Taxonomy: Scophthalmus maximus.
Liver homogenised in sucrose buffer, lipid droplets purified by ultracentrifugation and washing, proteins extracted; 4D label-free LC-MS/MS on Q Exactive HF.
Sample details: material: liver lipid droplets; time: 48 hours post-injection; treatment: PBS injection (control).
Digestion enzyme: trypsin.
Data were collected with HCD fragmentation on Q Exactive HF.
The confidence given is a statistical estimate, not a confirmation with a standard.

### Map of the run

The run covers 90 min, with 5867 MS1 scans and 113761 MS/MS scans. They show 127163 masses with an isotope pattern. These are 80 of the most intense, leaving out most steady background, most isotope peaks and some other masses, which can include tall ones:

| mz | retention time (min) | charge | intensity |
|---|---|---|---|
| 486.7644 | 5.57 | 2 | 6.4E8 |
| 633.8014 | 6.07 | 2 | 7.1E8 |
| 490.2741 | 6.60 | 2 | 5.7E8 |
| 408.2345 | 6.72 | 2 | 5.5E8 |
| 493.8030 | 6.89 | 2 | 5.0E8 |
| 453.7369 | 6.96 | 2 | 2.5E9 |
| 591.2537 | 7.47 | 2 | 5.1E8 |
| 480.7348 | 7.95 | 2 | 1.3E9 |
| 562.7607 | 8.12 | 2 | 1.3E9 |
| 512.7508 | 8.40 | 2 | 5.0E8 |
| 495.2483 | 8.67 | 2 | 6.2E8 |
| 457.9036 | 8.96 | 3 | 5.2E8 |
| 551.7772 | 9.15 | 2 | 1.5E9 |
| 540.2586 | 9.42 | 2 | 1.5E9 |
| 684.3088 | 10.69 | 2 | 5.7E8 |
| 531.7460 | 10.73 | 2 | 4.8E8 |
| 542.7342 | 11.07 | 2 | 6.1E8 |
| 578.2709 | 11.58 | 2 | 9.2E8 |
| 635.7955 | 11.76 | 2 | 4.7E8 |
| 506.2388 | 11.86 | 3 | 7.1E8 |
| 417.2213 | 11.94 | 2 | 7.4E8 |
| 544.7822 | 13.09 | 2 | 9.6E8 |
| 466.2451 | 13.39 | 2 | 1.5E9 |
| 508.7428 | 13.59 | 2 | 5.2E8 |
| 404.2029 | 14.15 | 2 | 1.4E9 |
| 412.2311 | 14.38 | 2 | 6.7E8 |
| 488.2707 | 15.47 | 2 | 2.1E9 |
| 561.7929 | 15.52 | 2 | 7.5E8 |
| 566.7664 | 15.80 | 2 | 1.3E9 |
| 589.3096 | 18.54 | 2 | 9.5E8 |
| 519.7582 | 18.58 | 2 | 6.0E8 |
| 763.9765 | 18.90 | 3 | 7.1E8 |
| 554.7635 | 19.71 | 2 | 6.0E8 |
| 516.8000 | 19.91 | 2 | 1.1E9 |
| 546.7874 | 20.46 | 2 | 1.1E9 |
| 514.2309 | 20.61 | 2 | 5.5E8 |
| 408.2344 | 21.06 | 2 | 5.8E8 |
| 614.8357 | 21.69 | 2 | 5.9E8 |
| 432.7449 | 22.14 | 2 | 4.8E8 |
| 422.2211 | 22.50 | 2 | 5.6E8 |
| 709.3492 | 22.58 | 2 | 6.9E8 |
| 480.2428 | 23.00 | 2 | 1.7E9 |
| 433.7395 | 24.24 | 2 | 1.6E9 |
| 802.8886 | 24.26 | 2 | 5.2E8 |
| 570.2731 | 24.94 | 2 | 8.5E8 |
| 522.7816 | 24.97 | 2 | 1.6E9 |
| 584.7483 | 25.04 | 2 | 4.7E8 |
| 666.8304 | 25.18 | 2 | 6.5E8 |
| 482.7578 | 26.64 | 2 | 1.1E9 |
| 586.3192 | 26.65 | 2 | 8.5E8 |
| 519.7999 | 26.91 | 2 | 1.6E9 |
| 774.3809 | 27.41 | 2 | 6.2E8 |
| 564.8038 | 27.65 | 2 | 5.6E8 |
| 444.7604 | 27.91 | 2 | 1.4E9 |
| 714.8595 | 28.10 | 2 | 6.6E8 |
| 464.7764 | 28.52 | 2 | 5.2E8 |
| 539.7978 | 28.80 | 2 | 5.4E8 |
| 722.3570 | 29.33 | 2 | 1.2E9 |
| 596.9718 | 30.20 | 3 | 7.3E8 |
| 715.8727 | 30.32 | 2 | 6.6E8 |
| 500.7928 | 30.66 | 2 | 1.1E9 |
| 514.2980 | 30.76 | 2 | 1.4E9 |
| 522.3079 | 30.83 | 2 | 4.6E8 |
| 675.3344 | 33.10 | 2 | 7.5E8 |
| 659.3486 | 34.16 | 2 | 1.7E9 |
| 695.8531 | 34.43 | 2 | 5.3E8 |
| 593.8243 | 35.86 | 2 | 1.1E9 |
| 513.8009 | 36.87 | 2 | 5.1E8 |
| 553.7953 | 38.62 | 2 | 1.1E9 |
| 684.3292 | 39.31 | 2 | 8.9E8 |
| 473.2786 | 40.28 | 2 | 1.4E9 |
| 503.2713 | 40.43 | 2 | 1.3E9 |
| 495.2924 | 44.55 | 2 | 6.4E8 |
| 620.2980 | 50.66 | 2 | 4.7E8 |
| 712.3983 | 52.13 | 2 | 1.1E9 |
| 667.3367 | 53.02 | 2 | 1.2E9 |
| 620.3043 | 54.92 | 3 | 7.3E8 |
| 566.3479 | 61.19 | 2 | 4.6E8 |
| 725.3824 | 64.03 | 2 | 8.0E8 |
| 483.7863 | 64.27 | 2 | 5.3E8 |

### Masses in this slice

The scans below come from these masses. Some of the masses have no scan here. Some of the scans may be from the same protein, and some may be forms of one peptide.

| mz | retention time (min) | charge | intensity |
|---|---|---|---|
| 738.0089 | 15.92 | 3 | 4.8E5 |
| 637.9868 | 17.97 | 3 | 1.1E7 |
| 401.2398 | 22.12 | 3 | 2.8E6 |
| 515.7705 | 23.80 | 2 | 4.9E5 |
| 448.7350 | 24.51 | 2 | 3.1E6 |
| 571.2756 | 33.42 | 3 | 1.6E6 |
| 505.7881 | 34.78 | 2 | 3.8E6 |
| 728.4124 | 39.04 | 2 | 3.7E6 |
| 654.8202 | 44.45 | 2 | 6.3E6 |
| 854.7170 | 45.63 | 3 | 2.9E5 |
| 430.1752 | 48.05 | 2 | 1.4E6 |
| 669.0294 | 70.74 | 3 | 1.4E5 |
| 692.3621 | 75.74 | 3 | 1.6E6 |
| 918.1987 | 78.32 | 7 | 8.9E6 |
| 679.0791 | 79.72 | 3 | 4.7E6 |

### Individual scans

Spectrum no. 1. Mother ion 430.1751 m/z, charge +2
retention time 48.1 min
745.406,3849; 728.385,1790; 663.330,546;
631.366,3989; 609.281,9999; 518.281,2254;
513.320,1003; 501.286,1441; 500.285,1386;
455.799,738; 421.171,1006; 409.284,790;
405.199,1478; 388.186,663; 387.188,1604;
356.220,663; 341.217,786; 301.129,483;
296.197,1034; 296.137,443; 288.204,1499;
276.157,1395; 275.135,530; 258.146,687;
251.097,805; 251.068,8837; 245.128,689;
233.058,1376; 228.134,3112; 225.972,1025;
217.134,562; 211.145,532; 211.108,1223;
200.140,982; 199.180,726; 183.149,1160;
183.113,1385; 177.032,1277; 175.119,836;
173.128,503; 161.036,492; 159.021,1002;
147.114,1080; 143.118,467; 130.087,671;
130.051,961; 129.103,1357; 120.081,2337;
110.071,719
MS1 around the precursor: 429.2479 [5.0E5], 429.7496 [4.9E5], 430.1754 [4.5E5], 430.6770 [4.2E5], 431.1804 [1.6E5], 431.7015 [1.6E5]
Putative IDs: none found

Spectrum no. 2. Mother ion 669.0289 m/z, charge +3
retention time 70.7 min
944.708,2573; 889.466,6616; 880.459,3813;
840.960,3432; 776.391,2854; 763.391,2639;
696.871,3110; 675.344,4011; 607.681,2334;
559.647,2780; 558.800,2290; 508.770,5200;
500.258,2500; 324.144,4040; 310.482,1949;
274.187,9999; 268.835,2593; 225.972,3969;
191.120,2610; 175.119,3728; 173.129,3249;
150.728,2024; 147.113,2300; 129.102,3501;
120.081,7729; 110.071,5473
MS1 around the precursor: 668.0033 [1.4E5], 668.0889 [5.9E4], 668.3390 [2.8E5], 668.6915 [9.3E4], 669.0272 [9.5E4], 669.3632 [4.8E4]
Putative IDs: {"WHIDTILHVLTTAGGDVR picked at isotope +1": "90%"}
Peaks accounted for:
ion	m/z
immonium H	110.07
y(1)	175.12
y(2)	274.19
b(2)	324.14
b(8)++	508.77
y(7)	675.34
y(8)	776.39
y(16)++	840.96
y(9)	889.47

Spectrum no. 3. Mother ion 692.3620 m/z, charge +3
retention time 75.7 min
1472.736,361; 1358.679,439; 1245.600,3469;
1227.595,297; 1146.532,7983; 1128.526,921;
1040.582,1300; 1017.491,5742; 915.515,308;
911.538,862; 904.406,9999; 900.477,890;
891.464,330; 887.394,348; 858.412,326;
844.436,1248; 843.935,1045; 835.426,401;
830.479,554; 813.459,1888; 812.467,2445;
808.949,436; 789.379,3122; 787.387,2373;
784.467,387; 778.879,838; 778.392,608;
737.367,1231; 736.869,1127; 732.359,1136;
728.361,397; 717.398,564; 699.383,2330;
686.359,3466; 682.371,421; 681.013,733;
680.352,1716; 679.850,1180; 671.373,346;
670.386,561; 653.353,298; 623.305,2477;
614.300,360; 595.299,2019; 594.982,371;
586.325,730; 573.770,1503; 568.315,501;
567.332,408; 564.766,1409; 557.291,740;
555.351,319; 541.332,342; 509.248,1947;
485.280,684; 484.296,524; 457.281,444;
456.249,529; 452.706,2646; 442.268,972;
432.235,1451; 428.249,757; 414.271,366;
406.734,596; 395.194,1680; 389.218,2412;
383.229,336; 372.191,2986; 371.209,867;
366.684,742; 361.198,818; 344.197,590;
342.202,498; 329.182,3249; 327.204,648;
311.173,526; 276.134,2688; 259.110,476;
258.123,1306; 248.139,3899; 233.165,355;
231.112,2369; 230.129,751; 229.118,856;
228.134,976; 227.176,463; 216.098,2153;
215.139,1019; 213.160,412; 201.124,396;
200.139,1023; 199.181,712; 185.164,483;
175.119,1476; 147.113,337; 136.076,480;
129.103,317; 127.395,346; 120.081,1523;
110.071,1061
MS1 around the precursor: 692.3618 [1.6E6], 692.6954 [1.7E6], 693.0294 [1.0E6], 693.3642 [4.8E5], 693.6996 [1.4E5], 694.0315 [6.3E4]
Putative IDs: {"QFLLTNLVELN(+0.98)GHYAWR": "99%"}
Peaks accounted for:
ion	m/z
immonium H	110.07
immonium F	120.08
immonium Y	136.08
y(1)	175.12
internal-LV-CO	185.16
internal-LL-CO	199.18
internal-NL-CO	200.14
internal-VE-CO	201.12
internal-LV	213.16
internal-LT	215.14
internal-TN	216.10
internal-LL	227.18
internal-NL	228.13
internal-VE	229.12
a(2)	248.14
b(2)-H2O	258.12
b(2)-NH3	259.11
b(2)	276.13
internal-LTN-H2O	311.17
internal-NLV	327.20
internal-LTN	329.18
internal-LVE	342.20
y(2)	361.20
y(5)++	366.68
b(3)-H2O	371.21
b(3)-NH3	372.19
b(3)	389.22
y(6)++	395.19
internal-TNLV	428.25
y(3)	432.24
internal-LLTN	442.27
y(7)++	452.71
internal-NLVE	456.25
b(4)-H2O	484.30
b(4)-NH3	485.28
y(8)++	509.25
y(9)-H2O++	564.77
y(9)++	573.77
b(5)-NH3	586.33
y(4)	595.30
y(10)-H2O++	614.30
y(10)++	623.31
y(11)++	679.85
y(11)++ iso1	680.35
parent-H2O+++	686.36
b(6)-H2O	699.38
b(6)	717.40
y(12)-NH3++	728.36
y(5)	732.36
y(12)++	736.87
y(12)++ iso1	737.37
y(13)-H2O++	778.39
y(13)-NH3++	778.88
y(13)++	787.39
y(6)	789.38
b(7)-H2O	812.47
b(7)	830.48
y(14)-NH3++	835.43
y(14)++	843.94
y(14)++ iso1	844.44
y(15)-H2O++	891.46
y(15)++	900.48
y(7)	904.41
b(8)-H2O	911.54
y(8)	1017.49
b(9)-H2O	1040.58
y(9)-H2O	1128.53
y(9)	1146.53
y(10)-H2O	1227.60
y(10)	1245.60
y(11)	1358.68
y(12)	1472.74

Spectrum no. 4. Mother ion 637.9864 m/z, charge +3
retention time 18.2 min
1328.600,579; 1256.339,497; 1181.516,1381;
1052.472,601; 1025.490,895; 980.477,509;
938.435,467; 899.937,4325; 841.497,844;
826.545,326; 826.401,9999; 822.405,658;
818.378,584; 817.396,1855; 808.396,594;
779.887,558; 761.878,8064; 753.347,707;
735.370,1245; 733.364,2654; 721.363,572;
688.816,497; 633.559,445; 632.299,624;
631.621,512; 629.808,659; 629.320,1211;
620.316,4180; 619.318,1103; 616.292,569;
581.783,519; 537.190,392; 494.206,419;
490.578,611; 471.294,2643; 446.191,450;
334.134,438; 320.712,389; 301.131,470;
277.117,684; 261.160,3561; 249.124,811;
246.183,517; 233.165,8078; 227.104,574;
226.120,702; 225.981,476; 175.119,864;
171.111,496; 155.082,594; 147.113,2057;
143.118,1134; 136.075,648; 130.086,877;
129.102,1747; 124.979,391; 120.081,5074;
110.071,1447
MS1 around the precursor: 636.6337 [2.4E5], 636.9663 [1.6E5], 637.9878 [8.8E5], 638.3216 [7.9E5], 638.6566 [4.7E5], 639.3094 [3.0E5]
Putative IDs: {"IFEGPEPQREEEPQVK": "99%"}
Peaks accounted for:
ion	m/z
immonium F	120.08
y(1)-H2O	129.10
y(1)-NH3	130.09
y(1)	147.11
internal-GP	155.08
internal-PQ	226.12
internal-PE	227.10
a(2)	233.17
y(2)	246.18
internal-FE-CO	249.12
b(2)	261.16
internal-FE	277.12
y(4)	471.29
y(10)++	620.32
y(12)++	733.36
y(13)++	761.88
y(14)-H2O++	817.40
y(14)++	826.40
y(15)++	899.94

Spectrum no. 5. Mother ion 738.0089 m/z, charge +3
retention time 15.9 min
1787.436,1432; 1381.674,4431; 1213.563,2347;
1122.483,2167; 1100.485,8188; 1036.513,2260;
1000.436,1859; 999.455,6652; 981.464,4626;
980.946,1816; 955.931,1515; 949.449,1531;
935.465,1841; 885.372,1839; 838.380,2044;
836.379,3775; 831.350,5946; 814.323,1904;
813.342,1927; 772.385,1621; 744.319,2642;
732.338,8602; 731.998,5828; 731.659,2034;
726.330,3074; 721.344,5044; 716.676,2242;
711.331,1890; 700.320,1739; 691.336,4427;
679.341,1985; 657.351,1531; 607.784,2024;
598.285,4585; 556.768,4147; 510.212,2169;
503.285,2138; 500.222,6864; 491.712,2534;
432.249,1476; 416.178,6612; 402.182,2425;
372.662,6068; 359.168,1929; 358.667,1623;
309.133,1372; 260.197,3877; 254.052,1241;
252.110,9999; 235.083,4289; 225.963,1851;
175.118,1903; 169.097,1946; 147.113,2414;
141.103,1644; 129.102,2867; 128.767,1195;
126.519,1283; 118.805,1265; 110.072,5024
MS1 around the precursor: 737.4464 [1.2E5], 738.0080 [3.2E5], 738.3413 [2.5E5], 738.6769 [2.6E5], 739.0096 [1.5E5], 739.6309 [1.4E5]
Putative IDs: {"NHGNSPHSPALTYDAM(+15.99)AGDLK": "99%"}
Peaks accounted for:
ion	m/z
immonium H	110.07
y(1)-H2O	129.10
internal-PA-CO	141.10
y(1)	147.11
internal-PA	169.10
b(2)-NH3	235.08
b(2)	252.11
y(2)	260.20
b(3)	309.13
b(7)++	372.66
b(8)++	416.18
y(4)	432.25
b(10)-NH3++	491.71
b(10)++	500.22
y(5)	503.29
b(5)	510.21
b(11)++	556.77
b(12)-H2O++	598.29
y(13)++	691.34
parent-CH4SO+++	716.68
y(7)	721.34
y(14)-NH3++	726.33
parent-H2O+++	732.00
parent-NH3+++	732.34
b(7)	744.32
y(8)-CH4SO	772.39
b(8)-H2O	813.34
b(8)-NH3	814.32
b(8)	831.35
y(8)	836.38
y(19)++	980.95
b(10)	999.46
y(10)	1100.49
b(12)	1213.56
y(13)	1381.67

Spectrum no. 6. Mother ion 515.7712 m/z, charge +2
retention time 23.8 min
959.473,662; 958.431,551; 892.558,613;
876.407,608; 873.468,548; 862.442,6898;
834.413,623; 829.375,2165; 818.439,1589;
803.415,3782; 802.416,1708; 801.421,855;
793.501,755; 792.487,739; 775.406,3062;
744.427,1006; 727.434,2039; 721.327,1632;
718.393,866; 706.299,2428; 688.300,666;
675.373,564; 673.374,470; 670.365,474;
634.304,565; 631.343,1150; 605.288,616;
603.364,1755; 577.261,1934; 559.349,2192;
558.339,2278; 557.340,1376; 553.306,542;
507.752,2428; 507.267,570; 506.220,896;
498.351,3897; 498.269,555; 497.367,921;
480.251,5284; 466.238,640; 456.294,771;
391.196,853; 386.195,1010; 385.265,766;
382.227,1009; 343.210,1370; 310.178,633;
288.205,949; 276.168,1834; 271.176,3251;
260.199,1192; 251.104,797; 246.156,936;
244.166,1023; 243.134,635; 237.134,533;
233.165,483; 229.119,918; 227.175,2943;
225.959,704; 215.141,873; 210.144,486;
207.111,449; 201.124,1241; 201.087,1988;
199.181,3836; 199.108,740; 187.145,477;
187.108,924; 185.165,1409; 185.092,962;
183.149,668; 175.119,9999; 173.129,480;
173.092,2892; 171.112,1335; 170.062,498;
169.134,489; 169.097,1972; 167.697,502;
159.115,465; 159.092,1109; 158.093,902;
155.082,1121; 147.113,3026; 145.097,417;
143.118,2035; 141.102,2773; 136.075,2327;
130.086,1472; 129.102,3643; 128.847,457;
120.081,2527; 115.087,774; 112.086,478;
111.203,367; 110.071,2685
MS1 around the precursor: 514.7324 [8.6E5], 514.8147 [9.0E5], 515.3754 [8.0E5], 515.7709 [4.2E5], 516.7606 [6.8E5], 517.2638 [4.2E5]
Putative IDs: {"APSGDFLPAR": "99%"}
Peaks accounted for:
ion	m/z
immonium R-NH3	112.09
immonium F	120.08
a(2)	141.10
y(1)-NH3	158.09
b(2)	169.10
y(1)	175.12
y(2)	246.16
y(3)	343.21
y(4)	456.29
y(9)++	480.25
y(5)	603.36
y(6)	718.39
y(7)	775.41
y(8)	862.44
Another precursor seems to contribute: KILESVGIEADDTR (3+, m/z 515.94): y(2) 276.17, y(3) 391.20, y(4) 506.22, y(5) 577.26, y(6) 706.30, b(7) 727.43, y(8) 876.41

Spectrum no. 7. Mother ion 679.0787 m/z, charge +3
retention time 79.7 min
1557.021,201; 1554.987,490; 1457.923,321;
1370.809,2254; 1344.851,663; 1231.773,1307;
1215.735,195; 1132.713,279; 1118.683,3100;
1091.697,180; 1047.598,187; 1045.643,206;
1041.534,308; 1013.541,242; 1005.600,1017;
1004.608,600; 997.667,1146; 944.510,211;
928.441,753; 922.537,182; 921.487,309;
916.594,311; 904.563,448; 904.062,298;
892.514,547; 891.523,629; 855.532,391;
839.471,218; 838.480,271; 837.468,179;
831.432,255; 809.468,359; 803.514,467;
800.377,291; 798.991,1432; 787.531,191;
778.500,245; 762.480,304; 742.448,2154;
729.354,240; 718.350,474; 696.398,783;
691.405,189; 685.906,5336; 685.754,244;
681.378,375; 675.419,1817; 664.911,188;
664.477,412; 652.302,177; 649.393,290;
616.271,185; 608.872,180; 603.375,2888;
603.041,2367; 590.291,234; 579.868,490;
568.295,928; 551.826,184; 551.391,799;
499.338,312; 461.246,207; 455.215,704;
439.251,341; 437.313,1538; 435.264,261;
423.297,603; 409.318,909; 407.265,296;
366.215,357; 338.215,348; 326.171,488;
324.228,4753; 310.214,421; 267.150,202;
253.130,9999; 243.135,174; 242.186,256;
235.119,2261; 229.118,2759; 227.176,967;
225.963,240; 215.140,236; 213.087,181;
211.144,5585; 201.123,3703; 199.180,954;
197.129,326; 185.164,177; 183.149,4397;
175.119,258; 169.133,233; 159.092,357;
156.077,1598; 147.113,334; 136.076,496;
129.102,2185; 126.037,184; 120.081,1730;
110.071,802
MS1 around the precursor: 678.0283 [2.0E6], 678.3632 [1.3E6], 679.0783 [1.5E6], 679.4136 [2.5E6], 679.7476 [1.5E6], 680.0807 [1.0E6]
Putative IDs: {"VEPLIIPDLELKPVLIPH": "99%"}
Peaks accounted for:
ion	m/z
immonium H	110.07
y(1)	156.08
a(2)	201.12
b(2)	229.12
y(2)-H2O	235.12
y(2)	253.13
internal-PVL	310.21
internal-PLI	324.23
b(3)	326.17
y(6)++	338.22
y(3)	366.22
internal-PVLI	423.30
internal-PLII	437.31
b(4)	439.25
internal-PDLE	455.22
internal-PDLEL	568.30
y(10)++	579.87
y(16)+++	603.04
y(16)+++ iso1	603.38
internal-PLIIPD	649.39
y(6)	675.42
y(12)++	685.91
internal-PDLELK	696.40
y(13)++	742.45
b(7)	762.48
y(14)++	798.99
y(7)	803.51
y(15)++	855.53
y(16)++	904.06
y(16)++ iso1	904.56
y(8)	916.59
y(9)	1045.64
y(12)	1370.81

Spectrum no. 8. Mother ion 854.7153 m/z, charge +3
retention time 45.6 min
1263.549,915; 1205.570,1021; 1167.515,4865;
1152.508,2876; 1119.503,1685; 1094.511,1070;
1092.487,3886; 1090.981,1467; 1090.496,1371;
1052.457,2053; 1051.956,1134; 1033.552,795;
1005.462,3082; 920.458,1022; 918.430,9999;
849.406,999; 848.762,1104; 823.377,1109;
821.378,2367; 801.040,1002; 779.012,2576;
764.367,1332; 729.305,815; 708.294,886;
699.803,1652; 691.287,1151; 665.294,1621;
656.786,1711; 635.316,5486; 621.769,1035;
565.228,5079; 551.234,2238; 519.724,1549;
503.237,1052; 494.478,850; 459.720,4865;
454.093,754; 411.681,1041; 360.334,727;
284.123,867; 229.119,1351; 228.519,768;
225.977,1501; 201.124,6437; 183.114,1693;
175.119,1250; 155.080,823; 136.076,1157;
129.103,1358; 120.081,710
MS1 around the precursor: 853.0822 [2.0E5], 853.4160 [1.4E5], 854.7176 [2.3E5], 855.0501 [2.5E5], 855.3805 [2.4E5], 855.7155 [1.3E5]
Putative IDs: {"EVPGPGFDHNFC(+57.02)LSSPGEPYAER": "90%"}
Peaks accounted for:
ion	m/z
immonium F	120.08
immonium Y	136.08
internal-PG	155.08
y(1)	175.12
a(2)	201.12
b(2)	229.12
internal-PGE	284.12
y(8)++	459.72
y(9)++	503.24
y(5)	635.32
y(6)	764.37
y(7)	821.38
y(8)	918.43
y(9)	1005.46
y(19)++	1090.50
y(10)	1092.49
y(21)++	1167.52
y(11)	1205.57

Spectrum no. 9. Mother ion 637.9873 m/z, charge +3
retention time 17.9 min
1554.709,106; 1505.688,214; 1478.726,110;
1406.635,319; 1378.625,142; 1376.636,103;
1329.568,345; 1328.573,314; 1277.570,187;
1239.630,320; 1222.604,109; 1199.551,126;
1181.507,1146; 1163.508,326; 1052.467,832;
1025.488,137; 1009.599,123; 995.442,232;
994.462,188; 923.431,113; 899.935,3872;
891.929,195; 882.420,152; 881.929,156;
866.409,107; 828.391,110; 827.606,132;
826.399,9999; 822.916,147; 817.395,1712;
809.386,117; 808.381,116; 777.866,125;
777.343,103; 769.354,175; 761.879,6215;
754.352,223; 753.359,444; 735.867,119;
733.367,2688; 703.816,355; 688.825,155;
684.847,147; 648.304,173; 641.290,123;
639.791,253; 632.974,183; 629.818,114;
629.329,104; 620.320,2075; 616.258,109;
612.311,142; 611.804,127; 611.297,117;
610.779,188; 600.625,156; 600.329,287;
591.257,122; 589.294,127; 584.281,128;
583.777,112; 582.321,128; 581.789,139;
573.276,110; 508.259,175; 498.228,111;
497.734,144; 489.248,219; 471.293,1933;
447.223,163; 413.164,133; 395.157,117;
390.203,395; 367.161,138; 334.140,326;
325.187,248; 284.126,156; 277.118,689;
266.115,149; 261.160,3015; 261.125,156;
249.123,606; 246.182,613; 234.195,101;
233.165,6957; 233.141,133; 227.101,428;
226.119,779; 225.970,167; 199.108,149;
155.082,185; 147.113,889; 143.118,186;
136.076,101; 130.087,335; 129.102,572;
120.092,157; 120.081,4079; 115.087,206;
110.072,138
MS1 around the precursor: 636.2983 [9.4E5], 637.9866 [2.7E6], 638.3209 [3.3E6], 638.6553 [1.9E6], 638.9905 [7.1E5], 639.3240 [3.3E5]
The same precursor as scan 4 and at about the same time. Recurring here: that scan's y(1), y(2), y(4), y(10)++, y(12)++, y(13)++, y(14)++ and y(15)++.
Putative IDs: {"IFEGPEPQREEEPQVK": "99%"}
Peaks accounted for:
ion	m/z
immonium F	120.08
y(1)-H2O	129.10
y(1)-NH3	130.09
y(1)	147.11
internal-GP	155.08
internal-PE-CO	199.11
internal-PQ	226.12
internal-PE	227.10
a(2)	233.17
y(2)	246.18
internal-FE-CO	249.12
b(2)	261.16
internal-EGP-H2O	266.12
internal-FE	277.12
internal-EGP	284.13
internal-PQV	325.19
internal-FEG	334.14
b(3)	390.20
internal-EGPE	413.16
b(4)	447.22
y(4)	471.29
y(5)-H2O	582.32
b(10)-NH3++	583.78
b(10)-NH3++ iso1	584.28
y(5)	600.33
y(10)-NH3++	611.80
y(10)++	620.32
b(11)-NH3++	648.30
y(11)++	684.85
y(12)++	733.37
y(13)-NH3++	753.36
y(13)++	761.88
y(14)-H2O++	817.40
y(14)++	826.40
y(15)++	899.94
y(10)-NH3	1222.60
y(10)	1239.63

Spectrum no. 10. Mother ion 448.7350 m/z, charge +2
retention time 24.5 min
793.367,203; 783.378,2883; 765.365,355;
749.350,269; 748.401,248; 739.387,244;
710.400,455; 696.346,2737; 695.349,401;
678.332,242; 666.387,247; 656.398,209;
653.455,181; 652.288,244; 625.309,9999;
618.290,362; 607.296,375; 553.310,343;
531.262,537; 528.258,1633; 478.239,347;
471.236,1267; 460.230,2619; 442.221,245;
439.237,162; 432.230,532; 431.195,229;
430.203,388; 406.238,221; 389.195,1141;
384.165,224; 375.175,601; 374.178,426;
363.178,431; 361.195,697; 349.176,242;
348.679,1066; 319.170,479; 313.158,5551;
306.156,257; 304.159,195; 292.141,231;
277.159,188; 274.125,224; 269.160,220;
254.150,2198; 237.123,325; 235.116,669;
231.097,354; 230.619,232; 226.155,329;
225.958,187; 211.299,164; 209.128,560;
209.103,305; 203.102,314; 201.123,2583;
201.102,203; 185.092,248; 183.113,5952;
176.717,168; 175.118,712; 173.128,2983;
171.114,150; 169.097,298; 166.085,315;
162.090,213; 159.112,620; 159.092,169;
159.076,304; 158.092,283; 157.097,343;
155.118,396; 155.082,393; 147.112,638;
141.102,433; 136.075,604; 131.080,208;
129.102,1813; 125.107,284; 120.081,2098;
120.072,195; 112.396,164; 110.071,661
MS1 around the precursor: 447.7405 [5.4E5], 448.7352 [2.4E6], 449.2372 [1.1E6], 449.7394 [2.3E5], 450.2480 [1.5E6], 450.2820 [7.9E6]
Putative IDs: {"LSAPGPHAF": "99%"}
Peaks accounted for:
ion	m/z
immonium H	110.07
immonium F	120.08
internal-SA-CO	131.08
internal-AP-CO	141.10
internal-PG	155.08
internal-SA	159.08
y(1)	166.09
internal-AP	169.10
a(2)	173.13
b(2)-H2O	183.11
b(2)	201.12
internal-HA	209.10
y(2)	237.12
b(3)-H2O	254.15
internal-GPH	292.14
internal-PHA	306.16
y(6)++	313.16
y(7)++	348.68
internal-GPHA	363.18
y(3)	374.18
internal-PGPH	389.20
internal-PGPHA	460.23
y(4)	471.24
y(5)	528.26
y(6)	625.31
y(7)	696.35
y(8)-H2O	765.37
y(8)	783.38

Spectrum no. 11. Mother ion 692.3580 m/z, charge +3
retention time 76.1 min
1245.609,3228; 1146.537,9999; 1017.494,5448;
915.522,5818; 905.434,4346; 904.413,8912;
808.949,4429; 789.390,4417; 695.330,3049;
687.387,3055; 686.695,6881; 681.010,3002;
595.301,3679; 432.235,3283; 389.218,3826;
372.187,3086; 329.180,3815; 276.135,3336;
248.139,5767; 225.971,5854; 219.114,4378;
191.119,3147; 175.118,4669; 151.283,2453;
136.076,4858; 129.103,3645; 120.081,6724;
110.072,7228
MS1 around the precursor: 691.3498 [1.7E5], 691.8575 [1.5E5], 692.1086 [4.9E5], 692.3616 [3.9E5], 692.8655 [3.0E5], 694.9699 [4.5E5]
The same precursor as scan 3 and at about the same time. Recurring here: that scan's y(1), y(3), y(4), y(6), y(7), y(8), y(9) and y(10).
Putative IDs: {"QFLLTNLVELN(+0.98)GHYAWR": "99%"}
Peaks accounted for:
ion	m/z
immonium H	110.07
immonium F	120.08
immonium Y	136.08
y(1)	175.12
a(2)	248.14
b(2)	276.14
b(3)-NH3	372.19
b(3)	389.22
y(3)	432.24
y(4)	595.30
parent-NH3+++	686.70
y(6)	789.39
y(7)	904.41
y(8)	1017.49
y(9)	1146.54
y(10)	1245.61

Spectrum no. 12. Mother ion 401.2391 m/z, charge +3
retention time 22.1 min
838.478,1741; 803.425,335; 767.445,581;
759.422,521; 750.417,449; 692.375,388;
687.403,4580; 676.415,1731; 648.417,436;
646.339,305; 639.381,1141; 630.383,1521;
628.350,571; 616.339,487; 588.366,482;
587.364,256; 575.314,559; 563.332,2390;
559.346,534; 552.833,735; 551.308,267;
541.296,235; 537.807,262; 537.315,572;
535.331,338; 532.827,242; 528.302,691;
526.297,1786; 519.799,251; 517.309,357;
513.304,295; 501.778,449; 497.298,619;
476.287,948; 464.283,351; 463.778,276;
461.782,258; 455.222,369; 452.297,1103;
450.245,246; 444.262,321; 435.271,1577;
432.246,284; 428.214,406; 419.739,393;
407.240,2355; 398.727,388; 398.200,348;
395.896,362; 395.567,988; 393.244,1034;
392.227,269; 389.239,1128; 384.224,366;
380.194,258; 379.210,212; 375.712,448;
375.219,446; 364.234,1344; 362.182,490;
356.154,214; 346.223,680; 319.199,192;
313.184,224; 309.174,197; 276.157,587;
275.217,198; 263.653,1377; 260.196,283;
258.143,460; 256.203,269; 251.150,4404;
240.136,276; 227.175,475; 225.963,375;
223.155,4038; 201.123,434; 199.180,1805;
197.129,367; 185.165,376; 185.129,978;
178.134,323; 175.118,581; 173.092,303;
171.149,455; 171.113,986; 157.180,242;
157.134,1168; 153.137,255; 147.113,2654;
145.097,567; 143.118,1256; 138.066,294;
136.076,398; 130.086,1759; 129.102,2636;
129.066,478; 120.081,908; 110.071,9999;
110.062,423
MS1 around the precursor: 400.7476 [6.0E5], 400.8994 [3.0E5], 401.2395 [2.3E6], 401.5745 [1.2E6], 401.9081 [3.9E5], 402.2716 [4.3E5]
Putative IDs: {"HLLAQLHIEK": "99%"}
Peaks accounted for:
ion	m/z
immonium H	110.07
y(1)-H2O	129.10
y(1)-NH3	130.09
y(1)	147.11
internal-LA-CO	157.13
internal-LA	185.13
internal-LL-CO	199.18
a(2)	223.16
internal-LL	227.18
b(2)	251.15
y(2)-H2O	258.14
y(4)++	263.65
y(2)	276.16
internal-LAQ	313.18
b(3)-H2O	346.22
internal-HIE-H2O	362.18
b(3)	364.23
y(6)-H2O++	375.22
y(6)-NH3++	375.71
internal-QLH	379.21
internal-HIE	380.19
y(6)++	384.22
y(3)	389.24
parent-NH3+++	395.57
b(7)-NH3++	398.73
b(7)++	407.24
y(7)++	419.74
b(4)	435.27
internal-AQLH	450.25
b(8)++	463.78
y(8)++	476.29
y(4)	526.30
b(9)++	528.30
y(9)++	532.83
b(5)	563.33
y(5)	639.38
a(6)	648.42
b(6)	676.42
y(6)-NH3	750.42
y(6)	767.45
y(7)	838.48

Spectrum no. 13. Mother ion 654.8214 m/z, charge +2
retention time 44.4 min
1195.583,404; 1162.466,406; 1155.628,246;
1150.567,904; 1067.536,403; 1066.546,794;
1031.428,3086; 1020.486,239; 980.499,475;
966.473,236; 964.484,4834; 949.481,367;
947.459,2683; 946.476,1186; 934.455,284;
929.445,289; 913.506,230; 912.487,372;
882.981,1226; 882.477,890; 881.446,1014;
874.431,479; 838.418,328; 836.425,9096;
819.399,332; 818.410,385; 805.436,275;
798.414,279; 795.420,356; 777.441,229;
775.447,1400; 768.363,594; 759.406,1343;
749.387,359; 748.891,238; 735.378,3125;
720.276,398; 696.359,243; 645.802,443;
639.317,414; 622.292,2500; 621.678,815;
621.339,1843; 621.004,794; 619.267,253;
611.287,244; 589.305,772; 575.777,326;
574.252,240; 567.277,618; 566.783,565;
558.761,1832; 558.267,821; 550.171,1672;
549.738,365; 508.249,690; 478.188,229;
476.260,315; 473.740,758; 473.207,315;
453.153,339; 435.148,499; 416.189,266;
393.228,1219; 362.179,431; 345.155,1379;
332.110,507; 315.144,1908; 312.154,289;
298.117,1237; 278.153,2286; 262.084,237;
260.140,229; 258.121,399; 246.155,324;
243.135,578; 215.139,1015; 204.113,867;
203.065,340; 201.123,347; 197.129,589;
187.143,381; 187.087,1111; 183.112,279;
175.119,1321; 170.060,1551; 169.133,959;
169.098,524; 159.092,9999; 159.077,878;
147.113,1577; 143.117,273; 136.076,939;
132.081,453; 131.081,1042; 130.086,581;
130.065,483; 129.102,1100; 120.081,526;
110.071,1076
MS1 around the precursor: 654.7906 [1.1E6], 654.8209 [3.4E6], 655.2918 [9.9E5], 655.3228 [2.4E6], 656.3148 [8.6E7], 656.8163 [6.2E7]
Putative IDs: {"SAWQTLNDFAR": "99%"}
Peaks accounted for:
ion	m/z
immonium F	120.08
a(2)	131.08
b(2)	159.08
immonium W	159.09
y(1)	175.12
internal-TL-CO	187.14
internal-TL-H2O	197.13
internal-TL	215.14
y(2)	246.16
internal-AW	258.12
internal-WQ	315.14
b(3)	345.16
y(3)	393.23
internal-WQT	416.19
b(4)	473.21
y(8)-H2O++	473.74
y(4)	508.25
y(9)-H2O++	566.78
y(9)-NH3++	567.28
b(5)	574.25
y(9)++	575.78
y(5)	622.29
y(6)	735.38
y(7)-H2O	818.41
y(7)-NH3	819.40
y(7)	836.43
y(8)-H2O	946.48
y(8)-NH3	947.46
y(8)	964.48
y(9)	1150.57

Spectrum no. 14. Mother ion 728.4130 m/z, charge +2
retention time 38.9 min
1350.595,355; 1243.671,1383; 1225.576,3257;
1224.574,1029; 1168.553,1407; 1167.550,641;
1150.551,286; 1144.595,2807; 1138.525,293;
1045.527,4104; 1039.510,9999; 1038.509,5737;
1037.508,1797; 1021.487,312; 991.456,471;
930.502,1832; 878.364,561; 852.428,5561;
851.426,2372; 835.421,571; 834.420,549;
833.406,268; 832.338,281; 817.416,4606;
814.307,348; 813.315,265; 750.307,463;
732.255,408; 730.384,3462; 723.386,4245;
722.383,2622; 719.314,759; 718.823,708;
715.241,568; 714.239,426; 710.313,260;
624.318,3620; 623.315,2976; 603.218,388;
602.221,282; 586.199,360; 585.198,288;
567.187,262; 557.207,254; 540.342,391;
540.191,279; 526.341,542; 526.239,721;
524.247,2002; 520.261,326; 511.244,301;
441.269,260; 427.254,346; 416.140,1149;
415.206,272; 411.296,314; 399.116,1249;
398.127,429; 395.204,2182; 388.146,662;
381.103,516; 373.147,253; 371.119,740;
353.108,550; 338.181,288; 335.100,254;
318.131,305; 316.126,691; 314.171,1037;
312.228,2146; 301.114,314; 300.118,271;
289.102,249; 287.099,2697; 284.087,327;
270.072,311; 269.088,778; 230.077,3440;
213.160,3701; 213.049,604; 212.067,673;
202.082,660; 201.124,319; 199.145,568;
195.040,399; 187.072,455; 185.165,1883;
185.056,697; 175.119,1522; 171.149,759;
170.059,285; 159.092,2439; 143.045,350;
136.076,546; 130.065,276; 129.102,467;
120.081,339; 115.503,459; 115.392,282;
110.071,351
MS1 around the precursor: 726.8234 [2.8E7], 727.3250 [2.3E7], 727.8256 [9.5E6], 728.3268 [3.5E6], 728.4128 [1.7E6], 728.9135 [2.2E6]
Putative IDs: {"LVVVDISPAQSTAR": "99%"}
Peaks accounted for:
ion	m/z
y(1)	175.12
a(2)	185.17
b(2)	213.16
b(3)	312.23
internal-VVD	314.17
b(4)	411.30
internal-VVDI	427.25
y(7)	730.38
y(8)	817.42
y(9)	930.50
y(10)	1045.53
y(11)	1144.60
y(12)	1243.67
Another precursor seems to contribute: DNGEWEVVEGYR (2+, m/z 726.82): b(2) 230.08, b(3) 287.10, y(2) 338.18, y(3) 395.20, b(4) 416.14, y(4) 524.25, b(5) 602.22, y(5) 623.32, y(6) 722.38, y(7) 851.43, y(8) 1037.51

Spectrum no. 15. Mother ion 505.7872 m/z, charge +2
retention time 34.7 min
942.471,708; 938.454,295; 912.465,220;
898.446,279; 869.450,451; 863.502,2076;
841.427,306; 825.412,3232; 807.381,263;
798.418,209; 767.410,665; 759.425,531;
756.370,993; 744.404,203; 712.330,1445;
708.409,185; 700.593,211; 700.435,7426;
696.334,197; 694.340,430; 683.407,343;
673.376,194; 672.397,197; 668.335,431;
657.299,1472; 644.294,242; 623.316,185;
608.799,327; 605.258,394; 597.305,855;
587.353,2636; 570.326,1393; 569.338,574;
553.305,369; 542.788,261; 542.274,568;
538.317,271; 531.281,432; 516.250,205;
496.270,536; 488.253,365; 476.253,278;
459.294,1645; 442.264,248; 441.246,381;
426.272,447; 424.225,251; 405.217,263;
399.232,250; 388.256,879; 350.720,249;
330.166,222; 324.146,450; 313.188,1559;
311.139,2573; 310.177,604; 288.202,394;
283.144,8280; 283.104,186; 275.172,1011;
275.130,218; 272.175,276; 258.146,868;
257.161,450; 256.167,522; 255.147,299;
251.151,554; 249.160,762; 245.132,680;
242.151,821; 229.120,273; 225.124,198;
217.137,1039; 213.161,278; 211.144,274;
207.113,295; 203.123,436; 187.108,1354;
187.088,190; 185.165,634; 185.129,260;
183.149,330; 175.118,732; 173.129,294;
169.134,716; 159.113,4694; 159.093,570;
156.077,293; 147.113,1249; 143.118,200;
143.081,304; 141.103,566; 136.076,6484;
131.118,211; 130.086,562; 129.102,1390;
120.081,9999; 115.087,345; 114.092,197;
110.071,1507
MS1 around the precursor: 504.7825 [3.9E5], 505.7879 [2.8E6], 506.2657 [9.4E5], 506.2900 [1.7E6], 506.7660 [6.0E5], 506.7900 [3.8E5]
Putative IDs: {"FYIQALQK": "99%"}
Peaks accounted for:
ion	m/z
immonium F	120.08
y(1)-H2O	129.10
y(1)-NH3	130.09
immonium Y	136.08
y(1)	147.11
internal-AL	185.13
internal-IQ	242.15
y(2)-H2O	257.16
y(2)-NH3	258.15
y(2)	275.17
a(2)	283.14
b(2)	311.14
internal-IQA	313.19
y(6)++	350.72
y(3)	388.26
b(3)	424.23
internal-IQAL	426.27
internal-QALQ	441.25
y(4)-NH3	442.26
y(4)	459.29
internal-YIQA	476.25
y(5)-NH3	570.33
y(5)	587.35
b(5)	623.32
y(6)-NH3	683.41
y(6)	700.44
y(7)	863.50

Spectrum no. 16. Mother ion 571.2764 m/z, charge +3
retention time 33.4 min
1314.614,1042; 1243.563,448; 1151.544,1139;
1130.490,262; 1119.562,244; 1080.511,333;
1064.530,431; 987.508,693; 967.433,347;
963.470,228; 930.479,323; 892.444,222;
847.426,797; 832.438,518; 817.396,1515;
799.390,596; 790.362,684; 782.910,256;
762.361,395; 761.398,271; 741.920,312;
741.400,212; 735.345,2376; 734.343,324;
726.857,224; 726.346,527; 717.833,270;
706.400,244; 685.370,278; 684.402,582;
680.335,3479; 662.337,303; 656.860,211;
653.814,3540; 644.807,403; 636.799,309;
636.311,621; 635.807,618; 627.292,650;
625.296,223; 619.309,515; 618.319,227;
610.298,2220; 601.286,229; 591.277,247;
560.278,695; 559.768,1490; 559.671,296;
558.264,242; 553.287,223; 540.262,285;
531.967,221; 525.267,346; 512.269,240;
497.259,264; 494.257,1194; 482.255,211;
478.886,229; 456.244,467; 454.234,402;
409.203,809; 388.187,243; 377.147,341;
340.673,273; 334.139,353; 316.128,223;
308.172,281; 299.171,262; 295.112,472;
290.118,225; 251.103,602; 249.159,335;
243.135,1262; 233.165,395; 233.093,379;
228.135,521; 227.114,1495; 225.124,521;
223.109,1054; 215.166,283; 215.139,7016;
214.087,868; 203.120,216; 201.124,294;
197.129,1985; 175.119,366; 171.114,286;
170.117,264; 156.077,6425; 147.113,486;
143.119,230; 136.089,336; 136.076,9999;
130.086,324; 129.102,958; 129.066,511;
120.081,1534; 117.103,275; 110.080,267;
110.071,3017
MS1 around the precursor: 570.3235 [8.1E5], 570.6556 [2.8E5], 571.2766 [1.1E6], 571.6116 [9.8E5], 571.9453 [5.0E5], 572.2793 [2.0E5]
Putative IDs: {"EIYSTMGIHPENIAH": "99%"}
Peaks accounted for:
ion	m/z
immonium H	110.07
immonium Y	136.08
internal-GI-CO	143.12
y(1)	156.08
internal-GI	171.11
a(2)	215.14
internal-YS-CO	223.11
b(2)-H2O	225.12
y(2)	227.11
internal-NI	228.14
internal-YS-H2O	233.09
b(2)	243.14
internal-YS	251.10
internal-TMG	290.12
internal-NIA	299.17
internal-GIH	308.17
y(6)++	340.67
internal-STMG	377.15
b(3)-H2O	388.19
y(7)++	409.20
y(4)	454.23
y(9)++	494.26
internal-PENIA	525.27
y(10)++	559.77
y(11)-H2O++	601.29
y(11)++	610.30
y(12)-H2O++	644.81
y(12)++	653.81
y(6)	680.34
y(13)-H2O++	726.35
b(13)-H2O++	734.34
y(13)++	735.35
y(7)-H2O	799.39
y(7)	817.40
y(8)	930.48
y(9)	987.51

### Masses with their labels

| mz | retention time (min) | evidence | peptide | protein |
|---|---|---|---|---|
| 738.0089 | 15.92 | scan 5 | NHGNSPHSPALTYDAM(+15.99)AGDLK | sn-1-specific diacylglycerol lipase ABHD11 (A0A6A4SYC5) |
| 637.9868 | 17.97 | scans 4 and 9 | IFEGPEPQREEEPQVK | SEC23IP |
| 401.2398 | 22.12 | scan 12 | HLLAQLHIEK | sn-1-specific diacylglycerol lipase ABHD11 (A0A6A4SYC5) |
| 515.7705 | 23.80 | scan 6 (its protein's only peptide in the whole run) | APSGDFLPAR | AP-1 complex subunit gamma (A0A2U9BLM8) (rests on one peptide) |
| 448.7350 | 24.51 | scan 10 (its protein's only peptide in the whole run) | LSAPGPHAF | Putative coiled-coil domain-containing protein 134 (A0A2U9CRJ8) (rests on one peptide) |
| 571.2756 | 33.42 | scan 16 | EIYSTMGIHPENIAH | SEC23IP |
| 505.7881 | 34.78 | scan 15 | FYIQALQK | sn-1-specific diacylglycerol lipase ABHD11 (A0A6A4SYC5) |
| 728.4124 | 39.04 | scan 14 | LVVVDISPAQSTAR | sn-1-specific diacylglycerol lipase ABHD11 (A0A6A4SYC5) |
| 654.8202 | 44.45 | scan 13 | SAWQTLNDFAR | SEC23IP |
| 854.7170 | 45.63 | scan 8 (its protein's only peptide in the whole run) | EVPGPGFDHNFC(+57.02)LSSPGEPYAER | Galactose mutarotase (A0A6A4SAA0) (rests on one peptide) |
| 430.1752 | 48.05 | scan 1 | no label | - |
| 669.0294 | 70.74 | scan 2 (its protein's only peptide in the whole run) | WHIDTILHVLTTAGGDVR picked at isotope +1 | AP-1 complex subunit gamma (A0A2U9BLM8) (rests on one peptide) |
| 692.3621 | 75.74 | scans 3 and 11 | QFLLTNLVELN(+0.98)GHYAWR | sn-1-specific diacylglycerol lipase ABHD11 (A0A6A4SYC5) |
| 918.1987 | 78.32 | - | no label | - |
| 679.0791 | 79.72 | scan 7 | VEPLIIPDLELKPVLIPH | SEC23IP |

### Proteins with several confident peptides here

- Scans 2 and 6: 2 peptides of AP-1 complex subunit gamma (SMAX5B_006418, A0A2U9BLM8). These scans cover residues 418-435 and 734-743 of its 790 residues.
- Scans 3, 5, 11, 12, 14 and 15: 5 peptides of sn-1-specific diacylglycerol lipase ABHD11 (F2P81_009101, A0A6A4SYC5). These scans cover residues 67-97, 124-137, 142-149 and 180-196 of its 320 residues.
- Scans 4, 7, 9, 13 and 16: 4 peptides of SEC23 interacting protein (SEC23IP, A0A8D3BXS6). These scans cover residues 812-829, 861-871, 903-918 and 966-980 of its 980 residues.